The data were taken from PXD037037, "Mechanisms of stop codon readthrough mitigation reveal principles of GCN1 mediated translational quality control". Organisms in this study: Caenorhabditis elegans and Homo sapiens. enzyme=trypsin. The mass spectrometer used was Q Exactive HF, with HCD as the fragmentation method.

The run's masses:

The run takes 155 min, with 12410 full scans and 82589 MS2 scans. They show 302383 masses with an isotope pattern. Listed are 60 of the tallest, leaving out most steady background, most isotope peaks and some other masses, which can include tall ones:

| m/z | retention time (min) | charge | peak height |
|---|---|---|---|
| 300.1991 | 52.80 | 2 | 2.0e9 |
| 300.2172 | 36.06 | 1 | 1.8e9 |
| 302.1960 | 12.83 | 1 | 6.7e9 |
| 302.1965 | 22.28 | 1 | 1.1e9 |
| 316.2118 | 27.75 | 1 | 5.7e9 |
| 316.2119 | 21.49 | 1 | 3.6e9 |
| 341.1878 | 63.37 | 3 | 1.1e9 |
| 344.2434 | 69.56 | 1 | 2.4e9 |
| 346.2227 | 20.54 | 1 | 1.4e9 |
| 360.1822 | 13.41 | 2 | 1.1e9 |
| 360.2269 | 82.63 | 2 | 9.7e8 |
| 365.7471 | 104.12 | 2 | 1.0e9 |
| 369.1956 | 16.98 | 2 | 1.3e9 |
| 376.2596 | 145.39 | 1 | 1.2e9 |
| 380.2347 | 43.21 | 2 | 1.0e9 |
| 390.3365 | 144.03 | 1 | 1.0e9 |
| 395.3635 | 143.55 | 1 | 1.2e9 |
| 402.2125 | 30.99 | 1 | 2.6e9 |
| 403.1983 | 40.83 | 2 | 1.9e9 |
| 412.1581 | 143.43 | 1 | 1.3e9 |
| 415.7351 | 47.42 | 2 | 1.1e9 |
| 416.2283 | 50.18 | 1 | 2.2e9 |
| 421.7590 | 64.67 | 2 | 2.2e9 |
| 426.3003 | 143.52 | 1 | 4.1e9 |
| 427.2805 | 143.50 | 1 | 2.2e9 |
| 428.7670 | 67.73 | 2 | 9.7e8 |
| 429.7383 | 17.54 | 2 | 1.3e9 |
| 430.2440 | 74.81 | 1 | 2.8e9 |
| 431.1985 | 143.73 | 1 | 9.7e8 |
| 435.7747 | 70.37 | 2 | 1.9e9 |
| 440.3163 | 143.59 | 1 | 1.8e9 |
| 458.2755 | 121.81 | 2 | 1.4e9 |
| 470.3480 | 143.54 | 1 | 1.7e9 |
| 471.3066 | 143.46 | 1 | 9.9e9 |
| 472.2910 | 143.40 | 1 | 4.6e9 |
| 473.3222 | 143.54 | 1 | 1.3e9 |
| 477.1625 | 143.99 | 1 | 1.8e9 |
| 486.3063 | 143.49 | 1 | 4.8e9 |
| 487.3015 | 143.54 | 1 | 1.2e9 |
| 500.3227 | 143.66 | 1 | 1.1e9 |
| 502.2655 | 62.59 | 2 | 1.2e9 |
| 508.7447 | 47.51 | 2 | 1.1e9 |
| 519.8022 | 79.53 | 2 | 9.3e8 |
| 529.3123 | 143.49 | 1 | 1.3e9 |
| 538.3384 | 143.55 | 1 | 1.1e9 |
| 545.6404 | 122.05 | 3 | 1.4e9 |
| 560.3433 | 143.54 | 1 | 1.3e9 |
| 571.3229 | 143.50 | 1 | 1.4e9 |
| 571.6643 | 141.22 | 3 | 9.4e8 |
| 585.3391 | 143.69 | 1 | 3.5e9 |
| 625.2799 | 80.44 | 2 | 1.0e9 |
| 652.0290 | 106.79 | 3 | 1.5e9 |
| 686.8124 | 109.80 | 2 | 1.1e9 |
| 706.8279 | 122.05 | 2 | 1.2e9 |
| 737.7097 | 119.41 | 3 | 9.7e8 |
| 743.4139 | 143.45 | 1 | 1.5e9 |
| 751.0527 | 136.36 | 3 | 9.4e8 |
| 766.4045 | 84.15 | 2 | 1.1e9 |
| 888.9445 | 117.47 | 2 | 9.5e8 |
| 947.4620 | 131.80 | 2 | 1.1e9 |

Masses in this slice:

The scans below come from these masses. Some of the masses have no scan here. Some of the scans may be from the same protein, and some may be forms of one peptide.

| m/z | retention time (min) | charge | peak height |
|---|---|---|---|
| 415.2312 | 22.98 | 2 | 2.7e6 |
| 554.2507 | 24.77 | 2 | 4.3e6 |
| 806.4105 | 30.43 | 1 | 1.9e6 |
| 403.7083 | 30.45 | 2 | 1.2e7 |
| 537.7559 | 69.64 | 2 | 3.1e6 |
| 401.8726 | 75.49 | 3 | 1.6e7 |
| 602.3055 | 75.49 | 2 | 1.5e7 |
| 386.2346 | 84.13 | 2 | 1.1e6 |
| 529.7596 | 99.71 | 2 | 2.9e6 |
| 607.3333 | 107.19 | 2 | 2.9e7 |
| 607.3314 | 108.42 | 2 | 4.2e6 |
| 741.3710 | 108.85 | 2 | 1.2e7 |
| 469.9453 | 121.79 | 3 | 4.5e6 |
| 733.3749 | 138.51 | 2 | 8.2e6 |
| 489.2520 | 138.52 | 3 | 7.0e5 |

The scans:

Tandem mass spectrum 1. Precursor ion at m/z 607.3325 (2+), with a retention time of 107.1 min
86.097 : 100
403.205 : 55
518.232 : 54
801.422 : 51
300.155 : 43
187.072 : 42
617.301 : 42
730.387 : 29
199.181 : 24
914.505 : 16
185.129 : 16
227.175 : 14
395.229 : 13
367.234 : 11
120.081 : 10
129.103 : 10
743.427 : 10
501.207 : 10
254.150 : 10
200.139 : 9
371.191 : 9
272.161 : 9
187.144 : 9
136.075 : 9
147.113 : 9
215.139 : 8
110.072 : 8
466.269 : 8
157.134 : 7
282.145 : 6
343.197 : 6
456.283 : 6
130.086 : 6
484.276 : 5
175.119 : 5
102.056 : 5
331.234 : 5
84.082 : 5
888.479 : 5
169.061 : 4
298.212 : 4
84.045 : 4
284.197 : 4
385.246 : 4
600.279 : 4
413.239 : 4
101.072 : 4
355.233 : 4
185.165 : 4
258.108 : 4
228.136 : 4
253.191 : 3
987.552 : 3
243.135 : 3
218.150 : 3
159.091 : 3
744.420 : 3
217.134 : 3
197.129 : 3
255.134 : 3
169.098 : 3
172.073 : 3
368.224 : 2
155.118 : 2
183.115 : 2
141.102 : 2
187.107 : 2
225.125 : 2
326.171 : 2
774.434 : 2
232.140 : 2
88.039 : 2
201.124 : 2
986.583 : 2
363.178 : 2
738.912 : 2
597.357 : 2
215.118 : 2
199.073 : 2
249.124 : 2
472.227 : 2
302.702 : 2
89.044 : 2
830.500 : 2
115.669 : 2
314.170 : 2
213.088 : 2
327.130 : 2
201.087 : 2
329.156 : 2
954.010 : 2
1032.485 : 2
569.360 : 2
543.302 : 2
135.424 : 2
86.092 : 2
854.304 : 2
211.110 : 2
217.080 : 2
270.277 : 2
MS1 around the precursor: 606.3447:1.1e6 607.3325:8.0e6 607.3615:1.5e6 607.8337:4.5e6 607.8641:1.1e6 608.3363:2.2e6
Match: EGLIALVN[+0.9840]GNRG [firm, 99%]
Peaks accounted for: imm. E-H2O 84.045 | imm. L/I 86.097 | a1 102.056 | int IA-CO 157.134 | b2-H2O 169.061 | int GN 172.073 | int IA 185.129 | b2 187.072 | int LI-CO 199.181 | int LI 227.175 | y2 232.140 | a3 272.161 | b3-H2O 282.145 | int GLI 284.197 | int LIA 298.212 | b3 300.155 | y3-NH3 329.156 | int GLIA 355.233 | a4 385.246 | b4-H2O 395.229 | y4 403.205 | b4 413.239 | a5 456.283 | b5-H2O 466.269 | b5 484.276 | y5-NH3 501.207 | y5 518.232 | b6 597.357 | y6-NH3 600.279 | y6 617.301 | y7 730.387 | y8 801.422 | y9 914.505

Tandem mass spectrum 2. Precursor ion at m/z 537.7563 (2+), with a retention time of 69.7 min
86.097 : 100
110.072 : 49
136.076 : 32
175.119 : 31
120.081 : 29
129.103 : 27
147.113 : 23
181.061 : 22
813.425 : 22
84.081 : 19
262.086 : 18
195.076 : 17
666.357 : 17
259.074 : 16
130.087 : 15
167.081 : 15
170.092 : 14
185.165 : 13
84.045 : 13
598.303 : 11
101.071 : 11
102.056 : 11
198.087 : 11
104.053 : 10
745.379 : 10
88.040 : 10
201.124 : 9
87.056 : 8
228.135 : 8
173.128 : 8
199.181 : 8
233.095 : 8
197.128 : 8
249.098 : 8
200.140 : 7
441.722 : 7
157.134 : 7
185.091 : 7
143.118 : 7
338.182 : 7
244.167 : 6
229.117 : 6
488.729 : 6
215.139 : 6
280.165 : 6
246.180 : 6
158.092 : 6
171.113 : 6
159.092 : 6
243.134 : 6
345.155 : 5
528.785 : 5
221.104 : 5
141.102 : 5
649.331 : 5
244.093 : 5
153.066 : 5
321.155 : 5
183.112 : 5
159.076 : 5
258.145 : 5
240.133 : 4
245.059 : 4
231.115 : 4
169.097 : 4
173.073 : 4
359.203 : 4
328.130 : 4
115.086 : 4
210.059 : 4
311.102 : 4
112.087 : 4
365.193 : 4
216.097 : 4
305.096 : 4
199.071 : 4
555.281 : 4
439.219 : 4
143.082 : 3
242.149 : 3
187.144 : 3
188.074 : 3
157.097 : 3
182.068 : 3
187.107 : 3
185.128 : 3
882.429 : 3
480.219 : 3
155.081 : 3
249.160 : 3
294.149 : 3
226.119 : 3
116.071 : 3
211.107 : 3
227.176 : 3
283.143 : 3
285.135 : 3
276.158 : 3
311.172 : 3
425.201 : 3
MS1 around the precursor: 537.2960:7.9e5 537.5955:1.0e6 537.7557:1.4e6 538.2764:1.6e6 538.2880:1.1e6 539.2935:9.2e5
Match: NM[+15.9949]FQSLYR [good, 95%]
Peaks accounted for: imm. Q-NH3 84.045 | imm. L/I 86.097 | a1 87.056 | imm. Q 101.071 | imm. M 104.053 | imm. R-NH3 112.087 | imm. F 120.081 | imm. Y 136.076 | y1-NH3 158.092 | y1 175.119 | b2-CH4SO 198.087 | b2-NH3 245.059 | b2 262.086 | y2-NH3 321.155 | y2 338.182 | b3-CH4SO 345.155 | y5-NH3 649.331 | y5 666.357 | y6 813.425

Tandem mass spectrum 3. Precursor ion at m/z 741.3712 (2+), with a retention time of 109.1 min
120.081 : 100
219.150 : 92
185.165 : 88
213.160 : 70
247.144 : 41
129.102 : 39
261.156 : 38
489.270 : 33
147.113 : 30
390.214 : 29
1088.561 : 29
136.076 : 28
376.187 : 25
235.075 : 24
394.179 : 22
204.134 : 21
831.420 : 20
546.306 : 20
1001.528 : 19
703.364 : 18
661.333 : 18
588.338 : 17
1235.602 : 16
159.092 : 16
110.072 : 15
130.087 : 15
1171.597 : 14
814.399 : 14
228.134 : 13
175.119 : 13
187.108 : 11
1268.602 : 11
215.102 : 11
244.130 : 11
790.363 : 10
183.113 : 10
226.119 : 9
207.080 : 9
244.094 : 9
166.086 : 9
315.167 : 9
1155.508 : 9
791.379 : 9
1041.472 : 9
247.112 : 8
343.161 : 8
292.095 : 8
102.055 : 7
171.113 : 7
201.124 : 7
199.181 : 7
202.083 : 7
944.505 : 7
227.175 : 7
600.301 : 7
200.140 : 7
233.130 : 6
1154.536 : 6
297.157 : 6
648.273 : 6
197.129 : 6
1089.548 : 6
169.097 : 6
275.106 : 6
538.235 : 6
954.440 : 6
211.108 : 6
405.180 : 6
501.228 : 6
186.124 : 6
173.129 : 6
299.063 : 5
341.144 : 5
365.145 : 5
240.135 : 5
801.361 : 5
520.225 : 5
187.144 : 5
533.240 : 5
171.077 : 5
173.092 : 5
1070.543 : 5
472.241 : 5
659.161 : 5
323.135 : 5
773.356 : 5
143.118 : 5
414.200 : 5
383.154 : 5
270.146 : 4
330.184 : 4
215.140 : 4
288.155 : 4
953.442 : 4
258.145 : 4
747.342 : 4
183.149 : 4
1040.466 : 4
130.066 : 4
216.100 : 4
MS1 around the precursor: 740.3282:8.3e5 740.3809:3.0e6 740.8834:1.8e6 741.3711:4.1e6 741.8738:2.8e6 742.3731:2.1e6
Match: FVM[+15.9949]SGIQDVLDNK [firm, 99%]
Peaks accounted for: imm. F 120.081 | y1-H2O 129.102 | y1-NH3 130.087 | int GI-CO 143.118 | y1 147.113 | int GI 171.113 | int VL-CO 185.165 | int DV-CO 187.108 | int M[+15.9949]S-CO 207.080 | int VL 213.160 | int DV 215.102 | int QD-CO 216.100 | a2 219.150 | int M[+15.9949]S 235.075 | int SGI-H2O 240.135 | int QD 244.094 | y2-NH3 244.130 | int VM[+15.9949] 247.112 | b2 247.144 | int SGI 258.145 | y2 261.156 | int M[+15.9949]SG 292.095 | b3-CH4SO 330.184 | int QDV 343.161 | y3 376.187 | b3 394.179 | int M[+15.9949]SGI 405.180 | int GIQD 414.200 | y4-NH3 472.241 | y4 489.270 | b5-H2O 520.225 | b5 538.235 | y5 588.338 | y6 703.364 | y7-NH3 814.399 | y7 831.420 | y8 944.505 | y9 1001.528 | y10-H2O 1070.543 | y10 1088.561 | y11-CH4SO 1171.597 | y11 1235.602

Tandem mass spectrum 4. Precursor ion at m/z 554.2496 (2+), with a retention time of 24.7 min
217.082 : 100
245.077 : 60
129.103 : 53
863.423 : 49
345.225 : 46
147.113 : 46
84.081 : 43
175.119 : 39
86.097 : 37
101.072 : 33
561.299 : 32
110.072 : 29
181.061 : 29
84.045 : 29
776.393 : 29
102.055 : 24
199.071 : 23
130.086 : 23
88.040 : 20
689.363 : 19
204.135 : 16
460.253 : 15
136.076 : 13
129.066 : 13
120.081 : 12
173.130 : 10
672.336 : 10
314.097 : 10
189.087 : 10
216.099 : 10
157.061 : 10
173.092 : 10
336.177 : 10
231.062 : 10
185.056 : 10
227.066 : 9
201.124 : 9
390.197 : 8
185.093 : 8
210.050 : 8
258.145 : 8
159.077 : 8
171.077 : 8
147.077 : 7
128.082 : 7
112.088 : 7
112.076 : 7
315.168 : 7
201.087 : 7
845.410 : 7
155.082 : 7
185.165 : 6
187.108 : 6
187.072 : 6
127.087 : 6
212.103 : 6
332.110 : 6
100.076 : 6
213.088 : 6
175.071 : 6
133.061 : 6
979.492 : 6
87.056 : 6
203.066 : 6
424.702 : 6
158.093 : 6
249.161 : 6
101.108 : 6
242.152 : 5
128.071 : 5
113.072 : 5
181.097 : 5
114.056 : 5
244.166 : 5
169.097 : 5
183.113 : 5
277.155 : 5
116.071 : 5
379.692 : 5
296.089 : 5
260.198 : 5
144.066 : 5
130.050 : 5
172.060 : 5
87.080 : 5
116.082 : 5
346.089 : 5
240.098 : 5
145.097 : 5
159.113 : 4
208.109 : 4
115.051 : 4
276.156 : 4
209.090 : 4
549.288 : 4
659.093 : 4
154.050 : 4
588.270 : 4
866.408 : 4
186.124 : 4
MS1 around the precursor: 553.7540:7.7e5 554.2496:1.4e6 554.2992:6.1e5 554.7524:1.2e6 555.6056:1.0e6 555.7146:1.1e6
Match: DESSQTDGLR [firm, 99%]
Peaks accounted for: imm. E-H2O 84.045 | imm. L/I 86.097 | a1 88.040 | imm. Q 101.072 | imm. E 102.055 | imm. R-NH3 112.088 | y1-NH3 158.093 | y1 175.119 | a2 217.082 | b2-H2O 227.066 | b2 245.077 | b3-H2O 314.097 | b3 332.110 | y6-H2O++ 336.177 | y3 345.225 | y7-H2O++ 379.692 | y4 460.253 | y5 561.299 | y6-NH3 672.336 | y6 689.363 | y7 776.393 | y8-H2O 845.410 | y8 863.423

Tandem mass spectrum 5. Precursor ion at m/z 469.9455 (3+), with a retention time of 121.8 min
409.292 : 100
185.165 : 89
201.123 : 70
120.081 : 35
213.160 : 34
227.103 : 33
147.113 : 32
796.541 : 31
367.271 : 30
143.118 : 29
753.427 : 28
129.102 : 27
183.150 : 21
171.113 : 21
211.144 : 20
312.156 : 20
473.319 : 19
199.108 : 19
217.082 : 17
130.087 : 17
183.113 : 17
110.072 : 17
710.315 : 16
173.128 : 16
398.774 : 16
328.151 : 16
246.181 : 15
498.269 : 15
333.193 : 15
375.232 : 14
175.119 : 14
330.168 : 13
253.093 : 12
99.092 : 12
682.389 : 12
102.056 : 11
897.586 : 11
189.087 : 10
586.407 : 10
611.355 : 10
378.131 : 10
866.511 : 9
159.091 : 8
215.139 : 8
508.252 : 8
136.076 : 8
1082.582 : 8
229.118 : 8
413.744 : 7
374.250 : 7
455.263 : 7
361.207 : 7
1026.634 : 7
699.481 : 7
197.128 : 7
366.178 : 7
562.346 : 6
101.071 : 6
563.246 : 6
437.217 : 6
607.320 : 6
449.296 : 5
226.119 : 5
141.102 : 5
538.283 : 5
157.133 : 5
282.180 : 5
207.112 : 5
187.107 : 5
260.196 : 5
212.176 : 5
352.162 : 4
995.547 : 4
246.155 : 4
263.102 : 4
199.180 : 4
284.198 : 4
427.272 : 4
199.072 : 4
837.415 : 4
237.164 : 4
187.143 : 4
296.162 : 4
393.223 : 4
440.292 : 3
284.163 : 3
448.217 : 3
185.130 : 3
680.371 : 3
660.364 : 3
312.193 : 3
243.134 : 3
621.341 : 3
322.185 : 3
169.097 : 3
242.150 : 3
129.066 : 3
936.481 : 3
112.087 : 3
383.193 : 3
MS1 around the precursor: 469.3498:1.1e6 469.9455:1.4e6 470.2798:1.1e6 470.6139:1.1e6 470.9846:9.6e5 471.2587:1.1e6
Match: LVLSEIAALHDVK [firm, 99%]
Peaks accounted for: imm. E 102.056 | imm. H 110.072 | y1-H2O 129.102 | y1-NH3 130.087 | y1 147.113 | a2 185.165 | b2 213.160 | y2 246.181 | int LSE-H2O 312.156 | int ALH 322.185 | int LSE 330.168 | int HDV 352.162 | y3 361.207 | int LHD 366.178 | int AALH 393.223 | int ALHD 437.217 | y4 498.269 | y5 611.355 | y6 682.389 | y7 753.427 | y8 866.511 | y9 995.547 | y10 1082.582

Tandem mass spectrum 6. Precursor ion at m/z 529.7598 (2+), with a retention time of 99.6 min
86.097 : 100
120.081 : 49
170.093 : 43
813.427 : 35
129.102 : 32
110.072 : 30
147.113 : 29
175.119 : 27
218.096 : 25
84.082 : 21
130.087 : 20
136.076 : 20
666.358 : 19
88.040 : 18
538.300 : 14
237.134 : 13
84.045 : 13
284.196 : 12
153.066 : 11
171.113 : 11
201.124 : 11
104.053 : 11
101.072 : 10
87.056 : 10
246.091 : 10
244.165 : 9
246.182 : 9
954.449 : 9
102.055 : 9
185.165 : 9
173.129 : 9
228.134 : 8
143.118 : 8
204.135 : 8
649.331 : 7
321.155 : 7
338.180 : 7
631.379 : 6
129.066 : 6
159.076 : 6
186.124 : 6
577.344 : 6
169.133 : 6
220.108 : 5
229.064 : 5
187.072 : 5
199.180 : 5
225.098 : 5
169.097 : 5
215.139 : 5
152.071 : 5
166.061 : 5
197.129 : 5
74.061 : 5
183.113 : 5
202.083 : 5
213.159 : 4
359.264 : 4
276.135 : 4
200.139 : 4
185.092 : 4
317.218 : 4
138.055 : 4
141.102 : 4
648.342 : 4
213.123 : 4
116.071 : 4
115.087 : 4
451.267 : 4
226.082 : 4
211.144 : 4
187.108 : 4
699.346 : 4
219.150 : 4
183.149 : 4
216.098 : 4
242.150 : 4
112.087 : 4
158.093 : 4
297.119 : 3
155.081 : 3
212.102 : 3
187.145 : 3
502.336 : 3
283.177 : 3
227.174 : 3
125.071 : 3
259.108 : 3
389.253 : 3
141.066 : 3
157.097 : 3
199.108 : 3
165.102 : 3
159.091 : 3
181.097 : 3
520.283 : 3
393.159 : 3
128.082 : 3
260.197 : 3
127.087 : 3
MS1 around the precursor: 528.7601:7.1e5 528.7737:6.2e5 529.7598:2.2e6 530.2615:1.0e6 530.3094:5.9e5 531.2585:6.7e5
Compared with scan 2, the neutral mass is about 15.99 Da lighter. The peaks in common include that scan's y1, y2, y5 and y6. Moved by the same mass: scan 2's b2 to 246.091.
Match: NMFQSLYR [firm, 99%]
Peaks accounted for: imm. Q-NH3 84.045 | imm. L/I 86.097 | a1 87.056 | imm. Q 101.072 | imm. M 104.053 | imm. R-NH3 112.087 | imm. F 120.081 | imm. Y 136.076 | y1-NH3 158.093 | y1 175.119 | a2 218.096 | b2-NH3 229.064 | b2 246.091 | y2-NH3 321.155 | y2 338.180 | b3 393.159 | y3 451.267 | y4 538.300 | y5-H2O 648.342 | y5-NH3 649.331 | y5 666.358 | y6 813.427

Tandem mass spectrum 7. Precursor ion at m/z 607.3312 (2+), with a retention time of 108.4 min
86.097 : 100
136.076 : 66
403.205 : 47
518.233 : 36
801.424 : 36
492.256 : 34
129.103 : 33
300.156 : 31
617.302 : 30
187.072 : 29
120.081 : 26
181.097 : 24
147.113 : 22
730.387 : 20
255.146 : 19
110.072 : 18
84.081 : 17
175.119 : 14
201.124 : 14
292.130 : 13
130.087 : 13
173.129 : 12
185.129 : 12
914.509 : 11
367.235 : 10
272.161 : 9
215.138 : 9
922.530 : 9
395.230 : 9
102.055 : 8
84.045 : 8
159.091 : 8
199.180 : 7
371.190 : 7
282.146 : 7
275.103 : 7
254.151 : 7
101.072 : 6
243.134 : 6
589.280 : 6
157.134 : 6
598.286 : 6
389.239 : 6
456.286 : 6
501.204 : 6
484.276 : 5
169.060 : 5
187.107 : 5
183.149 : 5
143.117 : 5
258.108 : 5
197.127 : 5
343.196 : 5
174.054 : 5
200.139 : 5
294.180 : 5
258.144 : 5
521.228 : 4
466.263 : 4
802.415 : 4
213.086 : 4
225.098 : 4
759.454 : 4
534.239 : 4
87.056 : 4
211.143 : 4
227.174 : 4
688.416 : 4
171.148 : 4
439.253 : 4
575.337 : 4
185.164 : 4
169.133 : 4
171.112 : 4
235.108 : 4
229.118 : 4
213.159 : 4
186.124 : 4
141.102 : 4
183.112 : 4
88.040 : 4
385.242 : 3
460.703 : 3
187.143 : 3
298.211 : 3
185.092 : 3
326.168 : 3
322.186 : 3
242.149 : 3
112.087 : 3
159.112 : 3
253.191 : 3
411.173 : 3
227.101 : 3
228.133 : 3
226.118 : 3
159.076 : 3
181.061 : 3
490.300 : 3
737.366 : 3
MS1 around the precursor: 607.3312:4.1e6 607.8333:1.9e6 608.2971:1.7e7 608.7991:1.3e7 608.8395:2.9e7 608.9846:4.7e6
The same precursor as scan 1. The peaks in common include that scan's b3, b5, y4, y5, y6, y7, y8 and y9.
Match: EGLIALVN[+0.9840]GNRG [firm, 99%]
Peaks accounted for: imm. E-H2O 84.045 | imm. L/I 86.097 | imm. N 87.056 | a1 102.055 | imm. R-NH3 112.087 | a2 159.076 | b2-H2O 169.060 | b2 187.072 | a3 272.161 | b3-H2O 282.146 | int LIA 298.211 | b3 300.156 | b4-H2O 395.230 | y4 403.205 | a5 456.286 | b5-H2O 466.263 | b5 484.276 | y5-NH3 501.204 | y5 518.233 | y6 617.302 | y7 730.387 | y8 801.424 | y9 914.509

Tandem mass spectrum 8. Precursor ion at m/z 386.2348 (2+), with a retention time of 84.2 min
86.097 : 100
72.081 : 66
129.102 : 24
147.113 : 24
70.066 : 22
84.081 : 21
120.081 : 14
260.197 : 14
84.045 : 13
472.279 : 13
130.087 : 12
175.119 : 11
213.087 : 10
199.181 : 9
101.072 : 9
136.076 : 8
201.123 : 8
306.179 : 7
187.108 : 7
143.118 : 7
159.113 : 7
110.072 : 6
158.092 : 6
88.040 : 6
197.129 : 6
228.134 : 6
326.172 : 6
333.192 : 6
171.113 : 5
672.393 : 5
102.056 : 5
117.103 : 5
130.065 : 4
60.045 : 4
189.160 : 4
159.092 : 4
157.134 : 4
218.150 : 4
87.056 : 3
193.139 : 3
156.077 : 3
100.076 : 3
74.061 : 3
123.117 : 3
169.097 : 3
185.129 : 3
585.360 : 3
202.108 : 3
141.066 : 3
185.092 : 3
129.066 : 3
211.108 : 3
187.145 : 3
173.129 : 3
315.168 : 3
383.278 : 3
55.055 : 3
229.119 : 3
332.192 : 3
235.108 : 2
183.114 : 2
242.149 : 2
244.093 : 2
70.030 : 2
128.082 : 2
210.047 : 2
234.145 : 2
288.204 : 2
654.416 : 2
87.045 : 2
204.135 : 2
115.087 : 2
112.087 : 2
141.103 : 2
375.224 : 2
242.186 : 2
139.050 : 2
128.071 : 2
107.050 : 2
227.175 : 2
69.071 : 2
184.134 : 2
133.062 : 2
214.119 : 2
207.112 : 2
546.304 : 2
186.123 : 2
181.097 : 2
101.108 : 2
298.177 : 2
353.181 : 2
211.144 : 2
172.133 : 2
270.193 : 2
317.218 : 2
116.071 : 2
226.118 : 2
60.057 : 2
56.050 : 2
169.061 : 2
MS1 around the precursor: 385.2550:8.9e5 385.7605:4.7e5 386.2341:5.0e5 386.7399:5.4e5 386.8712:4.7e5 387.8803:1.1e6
Match: VSLPDLK [firm, 99%]
Peaks accounted for: imm. S 60.045 | imm. P 70.066 | imm. V 72.081 | imm. K-NH3 84.081 | imm. L/I 86.097 | imm. D 88.040 | imm. K 101.108 | y1-H2O 129.102 | y1-NH3 130.087 | y1 147.113 | a2 159.113 | b2-H2O 169.097 | int SL-CO 173.129 | int SL-H2O 183.114 | int PD-CO 185.092 | b2 187.108 | int SL 201.123 | int LP 211.144 | int PD 213.087 | int DL 229.119 | y2-H2O 242.186 | y2 260.197 | int SLP 298.177 | int LPD 326.172 | y3 375.224 | y4 472.279 | y5 585.360 | y6 672.393

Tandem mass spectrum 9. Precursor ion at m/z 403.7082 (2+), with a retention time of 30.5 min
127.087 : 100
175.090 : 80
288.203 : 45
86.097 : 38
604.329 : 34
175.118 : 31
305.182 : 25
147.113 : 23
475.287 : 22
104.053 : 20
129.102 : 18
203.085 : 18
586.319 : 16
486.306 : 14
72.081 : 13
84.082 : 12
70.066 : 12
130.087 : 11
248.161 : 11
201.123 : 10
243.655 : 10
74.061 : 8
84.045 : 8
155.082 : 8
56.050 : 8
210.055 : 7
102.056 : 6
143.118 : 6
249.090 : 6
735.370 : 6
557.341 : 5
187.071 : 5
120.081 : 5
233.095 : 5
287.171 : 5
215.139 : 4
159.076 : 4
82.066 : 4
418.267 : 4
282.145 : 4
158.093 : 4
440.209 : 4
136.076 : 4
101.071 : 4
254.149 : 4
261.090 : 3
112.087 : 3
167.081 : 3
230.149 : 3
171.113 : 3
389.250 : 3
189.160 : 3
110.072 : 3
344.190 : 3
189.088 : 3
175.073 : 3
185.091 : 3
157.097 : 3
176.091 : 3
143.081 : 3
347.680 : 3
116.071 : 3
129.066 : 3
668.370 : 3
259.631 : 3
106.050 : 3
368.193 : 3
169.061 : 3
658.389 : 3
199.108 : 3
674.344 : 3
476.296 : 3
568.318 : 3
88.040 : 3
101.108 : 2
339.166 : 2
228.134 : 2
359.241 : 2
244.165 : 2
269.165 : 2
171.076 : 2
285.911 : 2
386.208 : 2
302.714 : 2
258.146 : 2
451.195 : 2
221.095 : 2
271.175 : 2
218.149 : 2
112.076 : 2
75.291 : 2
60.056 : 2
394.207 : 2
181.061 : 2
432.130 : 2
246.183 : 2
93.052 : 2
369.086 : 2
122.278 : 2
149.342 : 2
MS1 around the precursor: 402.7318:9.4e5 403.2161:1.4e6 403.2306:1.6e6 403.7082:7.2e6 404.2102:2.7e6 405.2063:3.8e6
Match: AMEGLGTK [firm, 99%]
Peaks accounted for: imm. T 74.061 | imm. E-H2O 84.045 | imm. K-NH3 84.082 | imm. L/I 86.097 | imm. K 101.108 | imm. E 102.056 | imm. M 104.053 | y1-H2O 129.102 | y1-NH3 130.087 | y1 147.113 | a2 175.090 | y4-NH3++ 201.123 | b2 203.085 | int GLG 228.134 | y2-H2O 230.149 | y2 248.161 | y3-H2O 287.171 | y3 305.182 | y7++ 368.193 | y4 418.267 | y5 475.287 | y6-H2O 586.319 | y6 604.329 | y7 735.370

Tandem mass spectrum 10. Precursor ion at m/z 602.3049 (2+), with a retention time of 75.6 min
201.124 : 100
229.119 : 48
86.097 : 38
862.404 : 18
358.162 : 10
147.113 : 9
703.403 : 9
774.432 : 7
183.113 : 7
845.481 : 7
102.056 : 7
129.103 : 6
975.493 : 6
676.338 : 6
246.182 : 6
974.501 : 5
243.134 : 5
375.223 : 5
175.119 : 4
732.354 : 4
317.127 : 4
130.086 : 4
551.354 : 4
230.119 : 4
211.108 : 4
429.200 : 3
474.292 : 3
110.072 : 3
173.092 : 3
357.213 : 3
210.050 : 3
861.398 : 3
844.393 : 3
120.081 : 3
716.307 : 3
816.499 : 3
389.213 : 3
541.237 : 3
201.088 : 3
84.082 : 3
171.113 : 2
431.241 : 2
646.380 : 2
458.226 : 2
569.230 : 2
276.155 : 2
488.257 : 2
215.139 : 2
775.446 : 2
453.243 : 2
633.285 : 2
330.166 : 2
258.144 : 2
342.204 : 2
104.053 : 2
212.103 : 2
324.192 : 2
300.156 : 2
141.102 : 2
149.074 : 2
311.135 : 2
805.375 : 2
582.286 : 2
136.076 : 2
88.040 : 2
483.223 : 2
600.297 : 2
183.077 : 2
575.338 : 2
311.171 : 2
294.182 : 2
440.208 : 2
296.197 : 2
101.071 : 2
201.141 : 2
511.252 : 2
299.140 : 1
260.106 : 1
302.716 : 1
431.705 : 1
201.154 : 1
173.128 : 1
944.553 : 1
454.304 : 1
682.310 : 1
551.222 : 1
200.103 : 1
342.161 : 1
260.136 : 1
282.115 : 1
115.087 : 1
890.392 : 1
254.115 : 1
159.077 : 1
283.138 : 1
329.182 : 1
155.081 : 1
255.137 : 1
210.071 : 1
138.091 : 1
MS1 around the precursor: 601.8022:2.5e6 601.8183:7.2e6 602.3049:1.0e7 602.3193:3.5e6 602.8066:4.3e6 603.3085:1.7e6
Match: DLIGETSGHFK [firm, 99%]
Peaks accounted for: imm. K-NH3 84.082 | imm. L/I 86.097 | a1 88.040 | imm. E 102.056 | imm. H 110.072 | imm. F 120.081 | y1-H2O 129.103 | y1-NH3 130.086 | y1 147.113 | int IG 171.113 | a2 201.124 | b2-H2O 211.108 | b2 229.119 | y2 294.182 | int IGE 300.156 | b3-H2O 324.192 | y6-NH3++ 330.166 | b3 342.204 | y3 431.241 | y8++ 431.705 | y4 488.257 | y6 676.338 | y7 805.375 | y8-H2O 844.393 | y8 862.404 | y9 975.493

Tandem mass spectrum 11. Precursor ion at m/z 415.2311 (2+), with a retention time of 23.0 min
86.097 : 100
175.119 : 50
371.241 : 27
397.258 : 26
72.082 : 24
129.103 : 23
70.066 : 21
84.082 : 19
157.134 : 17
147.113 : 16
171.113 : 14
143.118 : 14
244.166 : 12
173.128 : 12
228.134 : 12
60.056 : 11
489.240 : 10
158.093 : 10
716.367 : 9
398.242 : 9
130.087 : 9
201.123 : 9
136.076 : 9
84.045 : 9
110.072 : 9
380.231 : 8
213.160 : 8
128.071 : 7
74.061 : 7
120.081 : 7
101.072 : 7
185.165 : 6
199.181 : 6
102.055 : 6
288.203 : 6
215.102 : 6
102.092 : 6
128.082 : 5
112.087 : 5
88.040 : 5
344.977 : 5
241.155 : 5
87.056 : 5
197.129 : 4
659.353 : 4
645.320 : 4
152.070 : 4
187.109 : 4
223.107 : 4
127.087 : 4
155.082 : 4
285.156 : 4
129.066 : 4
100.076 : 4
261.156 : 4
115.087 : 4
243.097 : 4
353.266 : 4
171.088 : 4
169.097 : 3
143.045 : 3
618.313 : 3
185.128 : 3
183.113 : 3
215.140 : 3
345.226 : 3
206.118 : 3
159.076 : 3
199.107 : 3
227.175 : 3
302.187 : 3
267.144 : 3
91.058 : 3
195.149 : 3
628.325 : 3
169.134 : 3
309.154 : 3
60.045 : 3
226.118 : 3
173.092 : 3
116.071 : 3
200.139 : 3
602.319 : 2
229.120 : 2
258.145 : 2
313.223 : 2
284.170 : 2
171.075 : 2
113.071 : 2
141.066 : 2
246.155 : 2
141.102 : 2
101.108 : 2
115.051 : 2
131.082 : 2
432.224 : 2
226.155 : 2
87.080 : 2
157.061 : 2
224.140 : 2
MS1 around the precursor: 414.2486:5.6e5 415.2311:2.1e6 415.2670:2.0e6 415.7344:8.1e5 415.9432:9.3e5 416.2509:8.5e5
Match: LGGLGGNNK [firm, 99%]
Peaks accounted for: imm. K-NH3 84.082 | imm. L/I 86.097 | imm. N 87.056 | imm. K 101.108 | y1-H2O 129.103 | y1-NH3 130.087 | a2 143.118 | y1 147.113 | b2 171.113 | a3 200.139 | b3 228.134 | y2 261.156 | int GGLG 285.156 | b5-H2O 380.231 | b5 398.242 | y4 432.224 | y5 489.240 | y6 602.319 | y7 659.353 | y8 716.367

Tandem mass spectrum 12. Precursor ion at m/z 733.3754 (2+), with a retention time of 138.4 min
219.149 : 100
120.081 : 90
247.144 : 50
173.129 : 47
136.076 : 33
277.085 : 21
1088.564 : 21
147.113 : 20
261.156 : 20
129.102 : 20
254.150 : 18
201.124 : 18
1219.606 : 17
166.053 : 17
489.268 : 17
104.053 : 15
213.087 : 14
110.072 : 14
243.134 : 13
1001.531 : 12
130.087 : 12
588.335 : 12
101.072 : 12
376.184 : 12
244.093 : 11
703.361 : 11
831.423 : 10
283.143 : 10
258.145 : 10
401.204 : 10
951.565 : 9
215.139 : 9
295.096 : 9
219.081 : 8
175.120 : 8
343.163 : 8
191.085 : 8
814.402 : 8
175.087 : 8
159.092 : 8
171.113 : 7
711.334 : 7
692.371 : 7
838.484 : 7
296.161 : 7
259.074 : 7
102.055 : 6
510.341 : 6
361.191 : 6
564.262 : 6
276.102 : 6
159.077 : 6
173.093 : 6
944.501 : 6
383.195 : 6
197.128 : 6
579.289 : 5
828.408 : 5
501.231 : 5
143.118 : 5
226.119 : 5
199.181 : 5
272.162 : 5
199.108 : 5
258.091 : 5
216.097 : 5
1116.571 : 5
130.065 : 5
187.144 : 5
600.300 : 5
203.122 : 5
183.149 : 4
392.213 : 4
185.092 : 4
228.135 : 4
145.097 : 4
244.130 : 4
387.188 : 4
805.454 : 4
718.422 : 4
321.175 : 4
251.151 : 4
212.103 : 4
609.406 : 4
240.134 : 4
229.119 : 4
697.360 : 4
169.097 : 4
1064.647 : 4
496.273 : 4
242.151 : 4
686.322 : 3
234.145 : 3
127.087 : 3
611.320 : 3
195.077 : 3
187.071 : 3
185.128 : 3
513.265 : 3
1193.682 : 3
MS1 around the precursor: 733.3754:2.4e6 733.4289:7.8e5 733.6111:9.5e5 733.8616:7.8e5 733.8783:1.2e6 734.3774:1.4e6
Relative to scan 3, this peptide measures about 15.99 Da lighter. The peaks in common include scan 3's y3, y4, y5, y6, y7, y8, y9 and y10. Shifted by that mass: scan 3's y11 to 1219.606.
Match: FVMSGIQDVLDNK [firm, 99%]
Peaks accounted for: imm. Q 101.072 | imm. M 104.053 | imm. F 120.081 | y1-H2O 129.102 | y1-NH3 130.087 | int GI-CO 143.118 | y1 147.113 | int GI 171.113 | int MS-CO 191.085 | int LD-CO 201.124 | int QD-CO 216.097 | int MS 219.081 | a2 219.149 | int LD 229.119 | int SGI-H2O 240.134 | int IQ 242.151 | int QD 244.093 | y2-NH3 244.130 | b2 247.144 | int MSG-H2O 258.091 | int SGI 258.145 | y2 261.156 | int MSG 276.102 | int QDV 343.163 | y3 376.184 | y4 489.268 | y5 588.335 | y6 703.361 | y7-NH3 814.402 | y7 831.423 | y8 944.501 | y9 1001.531 | y10 1088.564 | y11 1219.606
Likely co-fragmented peptide: GTIEILNDVHLIK (2+), giving b2 159.077 | b3 272.162 | b4 401.204 | y4 510.341 | y5 609.406 | y7 838.484 | y8 951.565 | y9 1064.647

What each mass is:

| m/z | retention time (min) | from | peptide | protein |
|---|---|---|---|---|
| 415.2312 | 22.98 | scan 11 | LGGLGGNNK | nex-2 |
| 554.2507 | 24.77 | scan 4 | DESSQTDGLR | nex-2 |
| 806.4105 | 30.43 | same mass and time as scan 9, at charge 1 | AMEGLGTK | nex-2 |
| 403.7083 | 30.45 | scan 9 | AMEGLGTK | nex-2 |
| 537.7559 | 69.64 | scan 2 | NM[+15.9949]FQSLYR | nex-2 |
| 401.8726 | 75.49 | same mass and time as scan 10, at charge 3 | DLIGETSGHFK | nex-2 |
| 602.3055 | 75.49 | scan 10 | DLIGETSGHFK | nex-2 |
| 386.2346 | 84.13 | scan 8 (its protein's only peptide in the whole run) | VSLPDLK | taf-3 (rests on one peptide) |
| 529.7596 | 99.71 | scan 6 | NMFQSLYR | nex-2 |
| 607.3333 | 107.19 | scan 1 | EGLIALVN[+0.9840]GNRG | nex-2 |
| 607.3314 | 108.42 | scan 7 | EGLIALVN[+0.9840]GNRG | nex-2 |
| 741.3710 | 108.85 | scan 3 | FVM[+15.9949]SGIQDVLDNK | nex-2 |
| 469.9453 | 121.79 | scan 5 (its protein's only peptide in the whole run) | LVLSEIAALHDVK | gfi-3 (rests on one peptide) |
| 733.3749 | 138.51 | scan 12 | FVMSGIQDVLDNK | nex-2 |
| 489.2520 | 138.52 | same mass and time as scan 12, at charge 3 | FVMSGIQDVLDNK | nex-2 |

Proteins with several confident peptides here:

- Scans 1, 2, 3, 4, 6, 7, 9, 10, 11 and 12: 7 peptides of Annexin (nex-2, Q27512). These scans cover residues 6-27, 275-282, 316-326, 338-347, 462-469 and 486-497 of its 497 residues.